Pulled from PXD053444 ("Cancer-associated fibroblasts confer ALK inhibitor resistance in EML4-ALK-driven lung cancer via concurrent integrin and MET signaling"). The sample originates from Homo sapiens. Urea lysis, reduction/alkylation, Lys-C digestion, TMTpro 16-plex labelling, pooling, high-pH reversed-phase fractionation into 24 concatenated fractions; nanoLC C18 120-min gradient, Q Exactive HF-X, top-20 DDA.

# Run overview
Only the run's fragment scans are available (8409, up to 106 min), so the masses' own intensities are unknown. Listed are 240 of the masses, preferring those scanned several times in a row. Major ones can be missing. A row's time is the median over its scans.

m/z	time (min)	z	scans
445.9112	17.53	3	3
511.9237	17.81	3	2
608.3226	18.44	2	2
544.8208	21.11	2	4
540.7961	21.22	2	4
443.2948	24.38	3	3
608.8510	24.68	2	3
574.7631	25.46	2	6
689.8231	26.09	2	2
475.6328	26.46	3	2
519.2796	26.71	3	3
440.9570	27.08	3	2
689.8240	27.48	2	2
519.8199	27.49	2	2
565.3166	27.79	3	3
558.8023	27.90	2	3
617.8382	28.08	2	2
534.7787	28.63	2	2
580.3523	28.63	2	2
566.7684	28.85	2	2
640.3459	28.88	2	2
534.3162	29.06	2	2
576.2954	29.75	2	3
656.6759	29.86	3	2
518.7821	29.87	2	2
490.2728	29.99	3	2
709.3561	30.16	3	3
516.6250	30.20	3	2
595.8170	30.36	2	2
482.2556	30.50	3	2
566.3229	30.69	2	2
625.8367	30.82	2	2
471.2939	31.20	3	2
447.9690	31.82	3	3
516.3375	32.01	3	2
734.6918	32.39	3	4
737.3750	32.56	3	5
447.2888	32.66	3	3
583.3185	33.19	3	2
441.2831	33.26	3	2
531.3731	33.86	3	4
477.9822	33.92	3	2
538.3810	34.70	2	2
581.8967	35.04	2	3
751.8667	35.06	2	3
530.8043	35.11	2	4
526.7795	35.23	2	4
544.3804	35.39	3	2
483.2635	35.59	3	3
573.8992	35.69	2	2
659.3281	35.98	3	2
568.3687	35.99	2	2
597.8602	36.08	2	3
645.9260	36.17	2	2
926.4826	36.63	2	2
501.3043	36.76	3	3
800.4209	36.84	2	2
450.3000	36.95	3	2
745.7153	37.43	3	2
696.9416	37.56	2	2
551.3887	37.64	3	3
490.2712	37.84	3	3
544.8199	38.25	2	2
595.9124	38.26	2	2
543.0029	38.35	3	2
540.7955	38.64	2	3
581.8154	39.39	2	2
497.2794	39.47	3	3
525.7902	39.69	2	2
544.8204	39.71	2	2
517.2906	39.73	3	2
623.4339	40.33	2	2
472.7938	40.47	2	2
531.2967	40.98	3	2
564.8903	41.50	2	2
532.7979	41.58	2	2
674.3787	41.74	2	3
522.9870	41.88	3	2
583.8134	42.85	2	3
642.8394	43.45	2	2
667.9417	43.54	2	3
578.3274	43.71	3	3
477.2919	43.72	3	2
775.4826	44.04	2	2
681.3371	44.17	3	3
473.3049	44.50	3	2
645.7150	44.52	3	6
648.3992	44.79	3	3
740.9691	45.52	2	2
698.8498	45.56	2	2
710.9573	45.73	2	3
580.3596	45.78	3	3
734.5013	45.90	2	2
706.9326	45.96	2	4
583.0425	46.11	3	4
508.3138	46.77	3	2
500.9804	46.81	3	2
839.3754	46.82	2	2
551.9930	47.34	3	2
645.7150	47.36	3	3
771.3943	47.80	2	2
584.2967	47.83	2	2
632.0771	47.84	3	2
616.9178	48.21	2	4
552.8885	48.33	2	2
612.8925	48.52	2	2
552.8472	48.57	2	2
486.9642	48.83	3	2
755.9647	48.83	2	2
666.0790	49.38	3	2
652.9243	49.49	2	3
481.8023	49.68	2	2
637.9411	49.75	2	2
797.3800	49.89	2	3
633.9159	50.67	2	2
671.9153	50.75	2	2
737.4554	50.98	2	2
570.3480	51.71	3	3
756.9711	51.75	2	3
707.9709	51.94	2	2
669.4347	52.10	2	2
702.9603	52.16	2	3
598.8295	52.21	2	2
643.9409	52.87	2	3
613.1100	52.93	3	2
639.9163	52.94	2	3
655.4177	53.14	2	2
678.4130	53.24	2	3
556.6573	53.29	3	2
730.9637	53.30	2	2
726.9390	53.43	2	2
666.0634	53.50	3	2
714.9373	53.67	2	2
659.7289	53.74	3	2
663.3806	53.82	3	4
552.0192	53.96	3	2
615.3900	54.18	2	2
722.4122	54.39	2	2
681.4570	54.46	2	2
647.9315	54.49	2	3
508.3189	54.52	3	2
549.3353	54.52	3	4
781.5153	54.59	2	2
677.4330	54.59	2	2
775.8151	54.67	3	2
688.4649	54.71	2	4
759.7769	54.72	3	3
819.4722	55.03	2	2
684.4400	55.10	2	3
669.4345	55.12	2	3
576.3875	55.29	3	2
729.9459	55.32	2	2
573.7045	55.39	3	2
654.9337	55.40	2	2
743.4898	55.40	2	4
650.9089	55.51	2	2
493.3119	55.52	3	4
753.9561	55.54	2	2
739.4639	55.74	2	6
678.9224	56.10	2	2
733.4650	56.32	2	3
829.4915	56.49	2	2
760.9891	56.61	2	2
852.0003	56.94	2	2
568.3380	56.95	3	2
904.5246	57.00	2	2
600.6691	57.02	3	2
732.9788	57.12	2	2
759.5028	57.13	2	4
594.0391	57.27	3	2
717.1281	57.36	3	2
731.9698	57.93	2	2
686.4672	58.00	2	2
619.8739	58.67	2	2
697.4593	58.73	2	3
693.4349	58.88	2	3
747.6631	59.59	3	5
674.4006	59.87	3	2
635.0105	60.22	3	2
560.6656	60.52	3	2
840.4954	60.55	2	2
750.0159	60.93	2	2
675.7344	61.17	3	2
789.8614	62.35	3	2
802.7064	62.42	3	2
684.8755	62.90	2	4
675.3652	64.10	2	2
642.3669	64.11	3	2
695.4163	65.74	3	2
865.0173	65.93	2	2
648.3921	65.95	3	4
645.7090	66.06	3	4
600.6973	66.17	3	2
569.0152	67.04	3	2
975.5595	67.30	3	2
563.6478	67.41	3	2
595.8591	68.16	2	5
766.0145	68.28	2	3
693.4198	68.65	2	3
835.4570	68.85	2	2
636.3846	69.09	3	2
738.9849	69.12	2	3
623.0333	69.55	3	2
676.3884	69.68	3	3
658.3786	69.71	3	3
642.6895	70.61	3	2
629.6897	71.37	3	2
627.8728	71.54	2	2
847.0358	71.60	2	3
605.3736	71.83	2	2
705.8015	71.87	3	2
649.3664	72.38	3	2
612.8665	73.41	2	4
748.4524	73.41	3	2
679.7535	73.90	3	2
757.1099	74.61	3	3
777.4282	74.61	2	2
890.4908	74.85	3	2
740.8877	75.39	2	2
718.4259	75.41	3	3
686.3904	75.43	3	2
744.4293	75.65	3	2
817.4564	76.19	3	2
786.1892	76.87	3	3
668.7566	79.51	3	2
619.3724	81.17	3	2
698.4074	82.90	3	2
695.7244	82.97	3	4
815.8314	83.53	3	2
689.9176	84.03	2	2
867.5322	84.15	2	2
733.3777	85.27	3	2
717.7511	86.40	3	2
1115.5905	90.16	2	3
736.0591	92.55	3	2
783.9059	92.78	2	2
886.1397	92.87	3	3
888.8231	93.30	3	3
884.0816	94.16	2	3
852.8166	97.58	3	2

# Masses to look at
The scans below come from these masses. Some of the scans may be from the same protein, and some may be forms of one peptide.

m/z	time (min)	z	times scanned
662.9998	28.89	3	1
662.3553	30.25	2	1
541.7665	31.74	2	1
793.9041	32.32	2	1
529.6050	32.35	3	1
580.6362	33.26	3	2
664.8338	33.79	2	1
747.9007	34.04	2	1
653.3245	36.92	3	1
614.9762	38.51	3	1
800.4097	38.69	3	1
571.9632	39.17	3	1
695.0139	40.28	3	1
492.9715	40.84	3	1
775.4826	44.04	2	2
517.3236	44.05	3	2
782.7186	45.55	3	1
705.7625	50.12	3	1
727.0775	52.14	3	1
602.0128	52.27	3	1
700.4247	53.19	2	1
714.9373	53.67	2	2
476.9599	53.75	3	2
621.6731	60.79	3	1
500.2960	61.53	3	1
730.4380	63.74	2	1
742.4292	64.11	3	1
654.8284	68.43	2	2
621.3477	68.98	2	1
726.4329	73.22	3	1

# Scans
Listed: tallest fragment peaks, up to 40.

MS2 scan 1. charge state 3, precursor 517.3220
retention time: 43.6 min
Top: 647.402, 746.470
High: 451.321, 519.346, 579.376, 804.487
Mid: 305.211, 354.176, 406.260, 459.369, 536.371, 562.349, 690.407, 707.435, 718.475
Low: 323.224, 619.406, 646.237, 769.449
Best candidate: (+304.21)-TIQVPQQK(+304.21) - 99%
Explained peaks: 305.211 (intact tag) | 354.176 (int. PQQ) | 406.260 (b1) | 451.321 (y1) | 519.346 (b2) | 562.349 (y2-NH3) | 579.376 (y2) | 619.406 (a3) | 647.402 (b3) | 690.407 (y3-NH3) | 707.435 (y3) | 718.475 (a4) | 746.470 (b4) | 804.487 (y4)

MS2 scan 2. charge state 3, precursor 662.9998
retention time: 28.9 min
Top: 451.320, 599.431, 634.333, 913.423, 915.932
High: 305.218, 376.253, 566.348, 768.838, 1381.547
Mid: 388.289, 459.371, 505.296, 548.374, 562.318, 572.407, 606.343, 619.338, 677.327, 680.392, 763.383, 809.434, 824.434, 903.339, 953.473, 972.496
Best candidate: (+304.21)-AEEERDEEEDK(+304.21) - 90%
Explained peaks: 376.253 (b1) | 451.320 (y1) | 505.296 (b2) | 566.348 (y2) | 606.343 (a3) | 634.333 (b3) | 677.327 (y8^2+) | 763.383 (b4) | 768.838 (b10^2+) | 824.434 (y4) | 953.473 (y5)

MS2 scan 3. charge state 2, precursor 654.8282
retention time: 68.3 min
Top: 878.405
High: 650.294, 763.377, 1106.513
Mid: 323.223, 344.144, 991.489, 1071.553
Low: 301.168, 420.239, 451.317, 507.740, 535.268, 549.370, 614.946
Best candidate: (+304.21)-DDDIDIDAI - 99%
Explained peaks: 344.144 (int. DDI) | 420.239 (b1) | 535.268 (b2) | 650.294 (b3) | 763.377 (b4) | 878.405 (b5) | 991.489 (b6) | 1106.513 (b7)

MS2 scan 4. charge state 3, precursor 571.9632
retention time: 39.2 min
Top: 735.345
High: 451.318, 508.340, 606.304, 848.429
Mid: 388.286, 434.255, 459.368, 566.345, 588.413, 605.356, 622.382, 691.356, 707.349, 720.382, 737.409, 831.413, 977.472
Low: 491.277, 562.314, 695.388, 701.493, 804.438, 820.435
Best candidate: (+304.21)-EGDELEDNGK(+304.21) - 99%
Explained peaks: 434.255 (b1) | 451.318 (y1) | 491.277 (b2) | 508.340 (y2) | 605.356 (y3-NH3) | 606.304 (b3) | 622.382 (y3) | 707.349 (a4) | 720.382 (y4-NH3) | 735.345 (b4) | 737.409 (y4) | 820.435 (a5) | 848.429 (b5) | 977.472 (b6)

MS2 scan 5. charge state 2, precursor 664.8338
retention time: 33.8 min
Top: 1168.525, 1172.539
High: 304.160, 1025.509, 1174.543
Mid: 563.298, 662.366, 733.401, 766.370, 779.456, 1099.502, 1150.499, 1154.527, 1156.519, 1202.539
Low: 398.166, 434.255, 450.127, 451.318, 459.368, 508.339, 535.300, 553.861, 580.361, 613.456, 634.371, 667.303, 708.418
Best candidate: (+304.21)-EEVAYEER - 99%
Explained peaks: 304.160 (y2) | 434.255 (b1) | 535.300 (a2) | 563.298 (b2) | 634.371 (a3) | 662.366 (b3) | 667.303 (y5) | 733.401 (b4) | 766.370 (y6) | 1025.509 (b6)

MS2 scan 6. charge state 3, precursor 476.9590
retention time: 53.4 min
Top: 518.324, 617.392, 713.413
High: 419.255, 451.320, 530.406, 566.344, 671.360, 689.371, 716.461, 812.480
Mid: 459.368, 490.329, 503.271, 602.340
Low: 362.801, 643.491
Best candidate: (+304.21)-NVVVFDK(+304.21) - 99%
Explained peaks: 419.255 (b1) | 451.320 (y1) | 490.329 (a2) | 518.324 (b2) | 566.344 (y2) | 617.392 (b3) | 713.413 (y3) | 716.461 (b4) | 812.480 (y4)

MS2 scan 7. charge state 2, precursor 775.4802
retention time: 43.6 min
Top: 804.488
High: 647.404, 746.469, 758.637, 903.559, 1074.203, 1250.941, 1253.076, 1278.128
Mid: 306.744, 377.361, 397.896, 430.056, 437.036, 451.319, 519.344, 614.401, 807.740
The same neutral mass as scan 1, at another charge and at about the same time. Recurring here: that scan's b2, b3, b4, y1 and y4.
Best candidate: (+304.21)-TIQVPQQK(+304.21) - 98%
Explained peaks: 451.319 (y1) | 519.344 (b2) | 647.404 (b3) | 746.469 (b4) | 804.488 (y4) | 903.559 (y5)

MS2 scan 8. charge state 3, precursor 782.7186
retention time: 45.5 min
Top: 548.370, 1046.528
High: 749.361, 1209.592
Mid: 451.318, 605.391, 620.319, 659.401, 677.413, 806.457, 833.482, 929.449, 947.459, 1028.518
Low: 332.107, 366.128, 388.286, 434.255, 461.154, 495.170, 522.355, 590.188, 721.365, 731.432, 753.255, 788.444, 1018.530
Best candidate: (+304.21)-EGEEPTVYSDEEEPK(+304.21) - 99%
Explained peaks: 332.107 (int. SDE) | 366.128 (int. YSD) | 434.255 (b1) | 451.318 (y1) | 495.170 (int. YSDE) | 548.370 (y2) | 620.319 (b3) | 659.401 (y3-H2O) | 677.413 (y3) | 721.365 (a4) | 749.361 (b4) | 788.444 (y4-H2O) | 806.457 (y4) | 929.449 (b6-H2O) | 947.459 (b6) | 1018.530 (a7) | 1028.518 (b7-H2O) | 1046.528 (b7) | 1209.592 (b8)

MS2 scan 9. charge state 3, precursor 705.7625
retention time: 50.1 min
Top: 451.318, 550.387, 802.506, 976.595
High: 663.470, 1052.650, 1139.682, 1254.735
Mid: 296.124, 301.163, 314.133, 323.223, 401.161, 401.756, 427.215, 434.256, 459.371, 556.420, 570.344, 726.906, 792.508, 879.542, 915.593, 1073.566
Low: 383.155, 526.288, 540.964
Best candidate: (+304.21)-RLIDLHSPSEIVK(+304.21) - 99%
Explained peaks: 296.124 (int. PSE-H2O) | 314.133 (int. PSE) | 401.756 (b4^2+) | 427.215 (int. PSEI) | 451.318 (y1) | 526.288 (int. PSEIV) | 550.387 (y2) | 570.344 (b7^2+) | 663.470 (y3) | 726.906 (b10^2+) | 792.508 (y4) | 802.506 (b4) | 879.542 (y5) | 915.593 (b5) | 976.595 (y6) | 1052.650 (b6) | 1139.682 (b7)

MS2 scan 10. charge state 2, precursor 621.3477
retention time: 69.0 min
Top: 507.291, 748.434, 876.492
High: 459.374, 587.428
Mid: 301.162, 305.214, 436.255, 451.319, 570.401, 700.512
Best candidate: (+304.21)-MALQQYLA - 95%
Explained peaks: 305.214 (intact tag) | 436.255 (b1) | 507.291 (b2) | 748.434 (b4) | 876.492 (b5)

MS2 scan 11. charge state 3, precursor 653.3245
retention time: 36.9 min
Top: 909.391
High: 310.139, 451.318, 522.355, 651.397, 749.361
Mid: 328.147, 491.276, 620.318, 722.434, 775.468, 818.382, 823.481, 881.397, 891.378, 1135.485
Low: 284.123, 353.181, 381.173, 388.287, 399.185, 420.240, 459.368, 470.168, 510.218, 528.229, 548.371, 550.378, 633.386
Best candidate: (+304.21)-DAEEC(+57.02)PETAEAK(+304.21) - 99%
Explained peaks: 310.139 (int. PET-H2O) | 328.147 (int. PET) | 399.185 (int. PETA) | 420.240 (b1) | 451.318 (y1) | 491.276 (b2) | 522.355 (y2) | 528.229 (int. PETAE) | 620.318 (b3) | 633.386 (y3-H2O) | 651.397 (y3) | 722.434 (y4) | 749.361 (b4) | 823.481 (y5) | 881.397 (a5) | 891.378 (b5-H2O) | 909.391 (b5) | 1135.485 (b7)

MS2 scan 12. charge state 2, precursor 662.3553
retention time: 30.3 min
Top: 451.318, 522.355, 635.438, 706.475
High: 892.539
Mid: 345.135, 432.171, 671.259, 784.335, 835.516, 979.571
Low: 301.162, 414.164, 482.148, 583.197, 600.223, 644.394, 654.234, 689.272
Best candidate: TENSGEALAK(+304.21) - 99%
Explained peaks: 345.135 (b3) | 414.164 (b4-H2O) | 432.171 (b4) | 451.318 (y1) | 522.355 (y2) | 600.223 (b6-H2O) | 635.438 (y3) | 671.259 (b7-H2O) | 689.272 (b7) | 706.475 (y4) | 835.516 (y5) | 892.539 (y6) | 979.571 (y7)

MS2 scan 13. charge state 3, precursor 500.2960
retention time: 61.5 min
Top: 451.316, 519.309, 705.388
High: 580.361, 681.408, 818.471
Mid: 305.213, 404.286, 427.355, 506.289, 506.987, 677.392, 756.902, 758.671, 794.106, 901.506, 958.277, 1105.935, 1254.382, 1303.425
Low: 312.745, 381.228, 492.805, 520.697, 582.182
Best candidate: (+304.21)-VDWLTEK(+304.21) - 99%
Explained peaks: 305.213 (intact tag) | 404.286 (b1) | 451.316 (y1) | 519.309 (b2) | 580.361 (y2) | 677.392 (a3) | 681.408 (y3) | 705.388 (b3) | 818.471 (b4) | 901.506 (b5-H2O)

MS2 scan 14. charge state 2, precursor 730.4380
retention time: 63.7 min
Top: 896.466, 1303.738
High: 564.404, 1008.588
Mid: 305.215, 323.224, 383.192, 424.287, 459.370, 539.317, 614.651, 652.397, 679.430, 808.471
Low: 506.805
Best candidate: (+304.21)-FSIEDLK(+304.21) - 80%; or (+304.21)-YAIEDLK(+304.21) - 10%
Explained peaks, taking the likeliest candidate: 305.215 (intact tag) | 424.287 (a1) | 539.317 (b2) | 564.404 (y2) | 652.397 (b3) | 679.430 (y3) | 808.471 (y4) | 896.466 (b5) | 1008.588 (y6)

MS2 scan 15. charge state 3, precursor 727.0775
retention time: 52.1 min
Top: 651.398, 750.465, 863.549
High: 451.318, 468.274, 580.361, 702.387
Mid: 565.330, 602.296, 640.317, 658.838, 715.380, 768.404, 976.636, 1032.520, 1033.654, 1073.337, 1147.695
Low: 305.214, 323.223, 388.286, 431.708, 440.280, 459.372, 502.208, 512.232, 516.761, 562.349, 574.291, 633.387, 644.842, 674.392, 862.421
Best candidate: (+304.21)-YPHC(+57.02)AVNGLLVAEK(+304.21) - 99%
Explained peaks: 305.214 (intact tag) | 431.708 (b4^2+) | 440.280 (a1) | 451.318 (y1) | 468.274 (b1) | 516.761 (b6^2+) | 562.349 (y2-H2O) | 565.330 (b2) | 580.361 (y2) | 602.296 (b8^2+) | 633.387 (y3-H2O) | 651.398 (y3) | 658.838 (b9^2+) | 674.392 (a3) | 702.387 (b3) | 715.380 (b10^2+) | 750.465 (y4) | 862.421 (b4) | 863.549 (y5) | 976.636 (y6) | 1032.520 (b6) | 1033.654 (y7) | 1147.695 (y8)

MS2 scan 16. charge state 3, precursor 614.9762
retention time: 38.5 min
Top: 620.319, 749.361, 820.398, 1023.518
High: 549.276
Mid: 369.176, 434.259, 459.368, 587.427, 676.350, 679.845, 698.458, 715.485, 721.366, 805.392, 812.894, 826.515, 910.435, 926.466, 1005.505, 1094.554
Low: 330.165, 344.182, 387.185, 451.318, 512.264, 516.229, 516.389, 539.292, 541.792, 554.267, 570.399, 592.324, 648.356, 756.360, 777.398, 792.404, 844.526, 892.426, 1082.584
Best candidate: (+304.21)-EDAEAPGIRDHESL - 99%
Explained peaks: 330.165 (y3-H2O) | 369.176 (int. AEAP) | 434.259 (b1) | 512.264 (y9^2+) | 539.292 (int. PGIRD) | 549.276 (b2) | 592.324 (a3) | 620.319 (b3) | 676.350 (int. PGIRDH) | 679.845 (b10^2+) | 721.366 (a4) | 749.361 (b4) | 756.360 (y6) | 792.404 (a5) | 812.894 (b12^2+) | 820.398 (b5) | 926.466 (y8) | 1005.505 (y9-H2O) | 1023.518 (y9) | 1094.554 (y10)

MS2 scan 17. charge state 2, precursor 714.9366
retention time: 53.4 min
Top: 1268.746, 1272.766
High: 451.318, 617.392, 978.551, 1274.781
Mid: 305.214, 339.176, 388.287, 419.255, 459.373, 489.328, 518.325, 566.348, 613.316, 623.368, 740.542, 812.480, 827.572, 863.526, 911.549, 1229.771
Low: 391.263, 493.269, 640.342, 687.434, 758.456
The same neutral mass as scan 6, in a different charge state and at about the same time. Recurring here: scan 6's b1, b2, b3, y1, y2 and y4.
Best candidate: (+304.21)-NVVVFDK(+304.21) - 99%
Explained peaks: 305.214 (intact tag) | 391.263 (a1) | 419.255 (b1) | 451.318 (y1) | 518.325 (b2) | 566.348 (y2) | 617.392 (b3) | 812.480 (y4) | 863.526 (b5) | 911.549 (y5) | 978.551 (b6)

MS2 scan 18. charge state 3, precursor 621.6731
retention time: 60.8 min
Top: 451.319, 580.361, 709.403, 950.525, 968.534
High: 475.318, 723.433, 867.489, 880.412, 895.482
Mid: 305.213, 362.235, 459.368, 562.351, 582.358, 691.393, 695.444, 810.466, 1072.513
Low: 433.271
Best candidate: (+304.21)-GIFTSGTWEEK(+304.21) - 99%
Explained peaks: 305.213 (intact tag) | 362.235 (b1) | 451.319 (y1) | 475.318 (b2) | 562.351 (y2-H2O) | 580.361 (y2) | 691.393 (y3-H2O) | 695.444 (a4) | 709.403 (y3) | 723.433 (b4) | 810.466 (b5) | 867.489 (b6) | 895.482 (y4) | 950.525 (b7-H2O) | 968.534 (b7)

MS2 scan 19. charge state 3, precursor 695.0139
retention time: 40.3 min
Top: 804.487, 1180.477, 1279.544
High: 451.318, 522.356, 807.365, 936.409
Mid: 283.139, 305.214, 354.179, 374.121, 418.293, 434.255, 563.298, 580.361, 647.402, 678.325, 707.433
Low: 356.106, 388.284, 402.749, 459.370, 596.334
Best candidate: (+304.21)-EEDEEEDVPGQAK(+304.21) - 99%
Explained peaks: 283.139 (int. PGQ) | 305.214 (intact tag) | 354.179 (int. PGQA) | 356.106 (int. EDE-H2O) | 374.121 (int. EDE) | 402.749 (y5^2+) | 434.255 (b1) | 451.318 (y1) | 522.356 (y2) | 563.298 (b2) | 678.325 (b3) | 707.433 (y4) | 804.487 (y5) | 807.365 (b4) | 936.409 (b5) | 1180.477 (b7) | 1279.544 (b8)

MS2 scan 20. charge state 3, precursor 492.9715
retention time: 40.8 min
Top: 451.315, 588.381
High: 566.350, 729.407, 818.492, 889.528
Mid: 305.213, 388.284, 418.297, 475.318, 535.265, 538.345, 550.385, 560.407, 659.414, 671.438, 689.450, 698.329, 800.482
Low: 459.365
Best candidate: (+304.21)-LGLTEAHK(+304.21) - 99%
Explained peaks: 305.213 (intact tag) | 418.297 (b1) | 451.315 (y1) | 475.318 (b2) | 560.407 (a3) | 588.381 (y2) | 659.414 (y3) | 671.438 (b4-H2O) | 689.450 (b4) | 800.482 (b5-H2O) | 818.492 (b5) | 889.528 (b6)

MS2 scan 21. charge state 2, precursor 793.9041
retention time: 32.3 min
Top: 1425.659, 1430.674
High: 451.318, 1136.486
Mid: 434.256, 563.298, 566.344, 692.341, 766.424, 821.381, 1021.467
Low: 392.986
Best candidate: (+304.21)-EEEEAEDK(+304.21) - 99%
Explained peaks: 434.256 (b1) | 451.318 (y1) | 563.298 (b2) | 566.344 (y2) | 692.341 (b3) | 766.424 (y4) | 821.381 (b4) | 1021.467 (b6) | 1136.486 (b7)

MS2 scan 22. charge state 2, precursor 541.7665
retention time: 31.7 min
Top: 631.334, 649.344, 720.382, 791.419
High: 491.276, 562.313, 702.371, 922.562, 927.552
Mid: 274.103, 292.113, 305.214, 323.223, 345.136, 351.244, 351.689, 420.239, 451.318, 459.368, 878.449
Best candidate: (+304.21)-DAASAASDA - 99%
Explained peaks: 274.103 (y3-H2O) | 292.113 (y3) | 305.214 (intact tag) | 345.136 (y4-H2O) | 420.239 (b1) | 491.276 (b2) | 562.313 (b3) | 631.334 (b4-H2O) | 649.344 (b4) | 702.371 (b5-H2O) | 720.382 (b5) | 791.419 (b6) | 878.449 (b7)

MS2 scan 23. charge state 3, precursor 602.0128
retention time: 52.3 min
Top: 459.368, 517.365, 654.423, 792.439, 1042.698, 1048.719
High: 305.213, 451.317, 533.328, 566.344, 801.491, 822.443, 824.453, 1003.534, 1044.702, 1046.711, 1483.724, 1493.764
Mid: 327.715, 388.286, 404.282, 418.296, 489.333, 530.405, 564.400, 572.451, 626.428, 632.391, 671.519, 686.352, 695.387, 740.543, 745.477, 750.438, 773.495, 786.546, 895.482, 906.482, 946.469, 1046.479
Best candidate: (+304.21)-VLHFPNPEDK(+304.21) - 99%
Explained peaks: 305.213 (intact tag) | 327.715 (b3^2+) | 404.282 (b1) | 451.317 (y1) | 517.365 (b2) | 566.344 (y2) | 626.428 (a3) | 654.423 (b3) | 695.387 (y3) | 773.495 (a4) | 792.439 (y4) | 801.491 (b4) | 906.482 (y5) | 1003.534 (y6)

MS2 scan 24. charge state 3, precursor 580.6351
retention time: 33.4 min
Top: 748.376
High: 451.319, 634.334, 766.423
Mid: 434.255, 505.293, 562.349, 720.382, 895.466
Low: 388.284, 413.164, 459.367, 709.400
Best candidate: (+304.21)-EAENPEGEEK(+304.21) - 99%
Explained peaks: 413.164 (int. PEGE) | 434.255 (b1) | 451.319 (y1) | 505.293 (b2) | 562.349 (y2-H2O) | 634.334 (b3) | 709.400 (y3) | 720.382 (a4) | 748.376 (b4) | 766.423 (y4) | 895.466 (y5)

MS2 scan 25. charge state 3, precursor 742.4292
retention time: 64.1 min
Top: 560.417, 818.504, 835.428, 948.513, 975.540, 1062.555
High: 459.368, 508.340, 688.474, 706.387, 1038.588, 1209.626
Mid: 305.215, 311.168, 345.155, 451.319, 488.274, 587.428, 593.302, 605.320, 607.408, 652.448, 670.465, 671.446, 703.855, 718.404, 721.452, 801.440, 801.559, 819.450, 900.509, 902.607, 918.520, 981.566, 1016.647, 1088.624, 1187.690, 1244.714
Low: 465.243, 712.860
Best candidate: (+304.21)-DGQLTVGLVGYPNVGK(+304.21) - 99%
Explained peaks: 305.215 (intact tag) | 451.319 (y1) | 508.340 (y2) | 605.320 (b3) | 607.408 (y3) | 718.404 (b4) | 721.452 (y4) | 801.440 (b5-H2O) | 818.504 (y5) | 819.450 (b5) | 900.509 (b6-H2O) | 918.520 (b6) | 975.540 (b7) | 981.566 (y6) | 1038.588 (y7) | 1088.624 (b8) | 1187.690 (b9) | 1244.714 (b10)

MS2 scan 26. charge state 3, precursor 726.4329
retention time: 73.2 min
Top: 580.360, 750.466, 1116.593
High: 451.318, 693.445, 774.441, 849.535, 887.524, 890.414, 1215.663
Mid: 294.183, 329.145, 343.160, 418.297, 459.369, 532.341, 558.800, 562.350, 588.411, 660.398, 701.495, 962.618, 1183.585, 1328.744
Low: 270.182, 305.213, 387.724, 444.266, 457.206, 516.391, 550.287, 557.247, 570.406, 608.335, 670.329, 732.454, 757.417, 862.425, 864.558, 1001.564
Best candidate: (+304.21)-LNQNLNDVLVGLEK(+304.21) - 99%
Explained peaks: 270.182 (int. LVG) | 305.213 (intact tag) | 329.145 (int. NDV) | 343.160 (int. LND) | 418.297 (b1) | 451.318 (y1) | 457.206 (int. NLND) | 532.341 (b2) | 562.350 (y2-H2O) | 580.360 (y2) | 660.398 (b3) | 693.445 (y3) | 732.454 (y4-H2O) | 750.466 (y4) | 757.417 (b4-NH3) | 774.441 (b4) | 849.535 (y5) | 887.524 (b5) | 962.618 (y6) | 1001.564 (b6) | 1116.593 (b7) | 1215.663 (b8) | 1328.744 (b9)

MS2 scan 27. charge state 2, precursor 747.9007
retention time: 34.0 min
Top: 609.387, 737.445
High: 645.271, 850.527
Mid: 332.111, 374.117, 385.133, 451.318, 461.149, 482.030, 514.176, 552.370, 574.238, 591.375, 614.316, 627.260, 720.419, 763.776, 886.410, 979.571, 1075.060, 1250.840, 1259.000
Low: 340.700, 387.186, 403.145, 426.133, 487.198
Best candidate: IASDEEIQGTK(+304.21) - 99%
Explained peaks: 374.117 (int. DEE) | 387.186 (b4) | 403.145 (int. ASDE) | 451.318 (y1) | 461.149 (int. SDEE) | 487.198 (int. DEEI) | 552.370 (y2) | 591.375 (y3-H2O) | 609.387 (y3) | 627.260 (b6-H2O) | 645.271 (b6) | 720.419 (y4-NH3) | 737.445 (y4) | 850.527 (y5) | 886.410 (b8) | 979.571 (y6)

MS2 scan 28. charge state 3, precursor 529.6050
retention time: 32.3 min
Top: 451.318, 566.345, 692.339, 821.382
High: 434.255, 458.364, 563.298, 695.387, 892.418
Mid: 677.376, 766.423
The same neutral mass as scan 21, in a different charge state and at about the same time. Recurring here: that scan's b1, b2, b3, b4, y1, y2 and y4.
Best candidate: (+304.21)-EEEEAEDK(+304.21) - 99%
Explained peaks: 434.255 (b1) | 451.318 (y1) | 563.298 (b2) | 566.345 (y2) | 677.376 (y3-H2O) | 692.339 (b3) | 695.387 (y3) | 766.423 (y4) | 821.382 (b4) | 892.418 (b5)

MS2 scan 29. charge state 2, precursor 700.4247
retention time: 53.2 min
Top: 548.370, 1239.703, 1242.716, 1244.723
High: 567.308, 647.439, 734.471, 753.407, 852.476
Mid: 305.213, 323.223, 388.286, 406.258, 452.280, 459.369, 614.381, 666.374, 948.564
Best candidate: (+304.21)-FDVSVPK(+304.21) - 40%; or (+304.21)-FDVSPVK(+304.21) - 30%; or none of these - 30%
Explained peaks, taking the likeliest candidate: 305.213 (intact tag) | 452.280 (b1) | 548.370 (y2) | 567.308 (b2) | 647.439 (y3) | 666.374 (b3) | 734.471 (y4) | 753.407 (b4) | 852.476 (b5) | 948.564 (y6)

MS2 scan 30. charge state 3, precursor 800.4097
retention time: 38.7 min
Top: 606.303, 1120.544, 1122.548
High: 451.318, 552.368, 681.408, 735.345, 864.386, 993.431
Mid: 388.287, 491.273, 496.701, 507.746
Best candidate: (+304.21)-GEDEEENNLEVRETK(+304.21) - 99%
Explained peaks: 451.318 (y1) | 491.273 (b2) | 552.368 (y2) | 606.303 (b3) | 681.408 (y3) | 735.345 (b4) | 864.386 (b5) | 993.431 (b6)

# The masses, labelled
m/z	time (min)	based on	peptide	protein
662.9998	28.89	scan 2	(+304.21)-AEEERDEEEDK(+304.21)	EPB41L3
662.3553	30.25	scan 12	TENSGEALAK(+304.21)	THYN1
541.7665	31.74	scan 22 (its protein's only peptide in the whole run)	(+304.21)-DAASAASDA	URB1 (rests on one peptide)
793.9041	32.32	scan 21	(+304.21)-EEEEAEDK(+304.21)	CALR
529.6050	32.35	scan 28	(+304.21)-EEEEAEDK(+304.21)	CALR
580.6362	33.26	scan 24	(+304.21)-EAENPEGEEK(+304.21)	HDGF
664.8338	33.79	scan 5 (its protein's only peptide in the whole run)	(+304.21)-EEVAYEER	HEBP1 (rests on one peptide)
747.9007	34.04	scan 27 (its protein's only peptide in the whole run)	IASDEEIQGTK(+304.21)	PALLD (rests on one peptide)
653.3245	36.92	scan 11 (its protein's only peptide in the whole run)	(+304.21)-DAEEC(+57.02)PETAEAK(+304.21)	PPP6R3 (rests on one peptide)
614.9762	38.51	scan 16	(+304.21)-EDAEAPGIRDHESL	HDGF
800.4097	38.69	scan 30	(+304.21)-GEDEEENNLEVRETK(+304.21)	RPN1
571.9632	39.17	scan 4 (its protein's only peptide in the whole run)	(+304.21)-EGDELEDNGK(+304.21)	AP3B1 (rests on one peptide)
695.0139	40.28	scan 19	(+304.21)-EEDEEEDVPGQAK(+304.21)	CALR
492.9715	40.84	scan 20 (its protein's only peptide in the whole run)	(+304.21)-LGLTEAHK(+304.21)	PPP1R18 (rests on one peptide)
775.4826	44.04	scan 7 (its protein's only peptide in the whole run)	(+304.21)-TIQVPQQK(+304.21)	POLDIP3 (rests on one peptide)
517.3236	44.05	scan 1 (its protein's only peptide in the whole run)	(+304.21)-TIQVPQQK(+304.21)	POLDIP3 (rests on one peptide)
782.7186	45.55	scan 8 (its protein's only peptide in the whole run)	(+304.21)-EGEEPTVYSDEEEPK(+304.21)	PGRMC1 (rests on one peptide)
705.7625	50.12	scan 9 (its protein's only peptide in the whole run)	(+304.21)-RLIDLHSPSEIVK(+304.21)	RPS20 (rests on one peptide)
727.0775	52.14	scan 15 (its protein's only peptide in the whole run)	(+304.21)-YPHC(+57.02)AVNGLLVAEK(+304.21)	EMC8 (rests on one peptide)
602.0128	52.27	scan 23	(+304.21)-VLHFPNPEDK(+304.21)	RAB3GAP1
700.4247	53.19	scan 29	(+304.21)-FDVSVPK(+304.21) (only a guess)	-
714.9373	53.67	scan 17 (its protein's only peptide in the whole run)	(+304.21)-NVVVFDK(+304.21)	PRPF19 (or a close relative) (rests on one peptide)
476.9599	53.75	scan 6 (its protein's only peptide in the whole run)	(+304.21)-NVVVFDK(+304.21)	PRPF19 (or a close relative) (rests on one peptide)
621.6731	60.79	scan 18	(+304.21)-GIFTSGTWEEK(+304.21)	RAB3GAP1
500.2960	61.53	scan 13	(+304.21)-VDWLTEK(+304.21)	EIF4A2 (or a close relative)
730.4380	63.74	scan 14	(+304.21)-FSIEDLK(+304.21) (uncertain)	THYN1, if the peptide is right
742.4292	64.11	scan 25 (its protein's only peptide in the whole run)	(+304.21)-DGQLTVGLVGYPNVGK(+304.21)	LSG1 (rests on one peptide)
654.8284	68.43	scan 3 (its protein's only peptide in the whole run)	(+304.21)-DDDIDIDAI	EIF5 (rests on one peptide)
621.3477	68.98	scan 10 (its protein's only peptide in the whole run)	(+304.21)-MALQQYLA	ARMC8 (rests on one peptide)
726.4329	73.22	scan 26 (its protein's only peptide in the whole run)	(+304.21)-LNQNLNDVLVGLEK(+304.21)	BIN1 (rests on one peptide)

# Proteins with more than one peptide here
- Scans 16 and 24: 2 peptides of Hepatoma-derived growth factor (HDGF, P51858). These scans cover residues 171-180 and 227-240 of its 240 residues.
- Scans 18 and 23: 2 peptides of Rab3 GTPase-activating protein catalytic subunit (RAB3GAP1, Q15042). These scans cover residues 51-61 and 818-827 of its 981 residues.
- Scans 19, 21 and 28: 2 peptides of Calreticulin (CALR, P27797). These scans cover residues 378-385 and 402-414 of its 417 residues.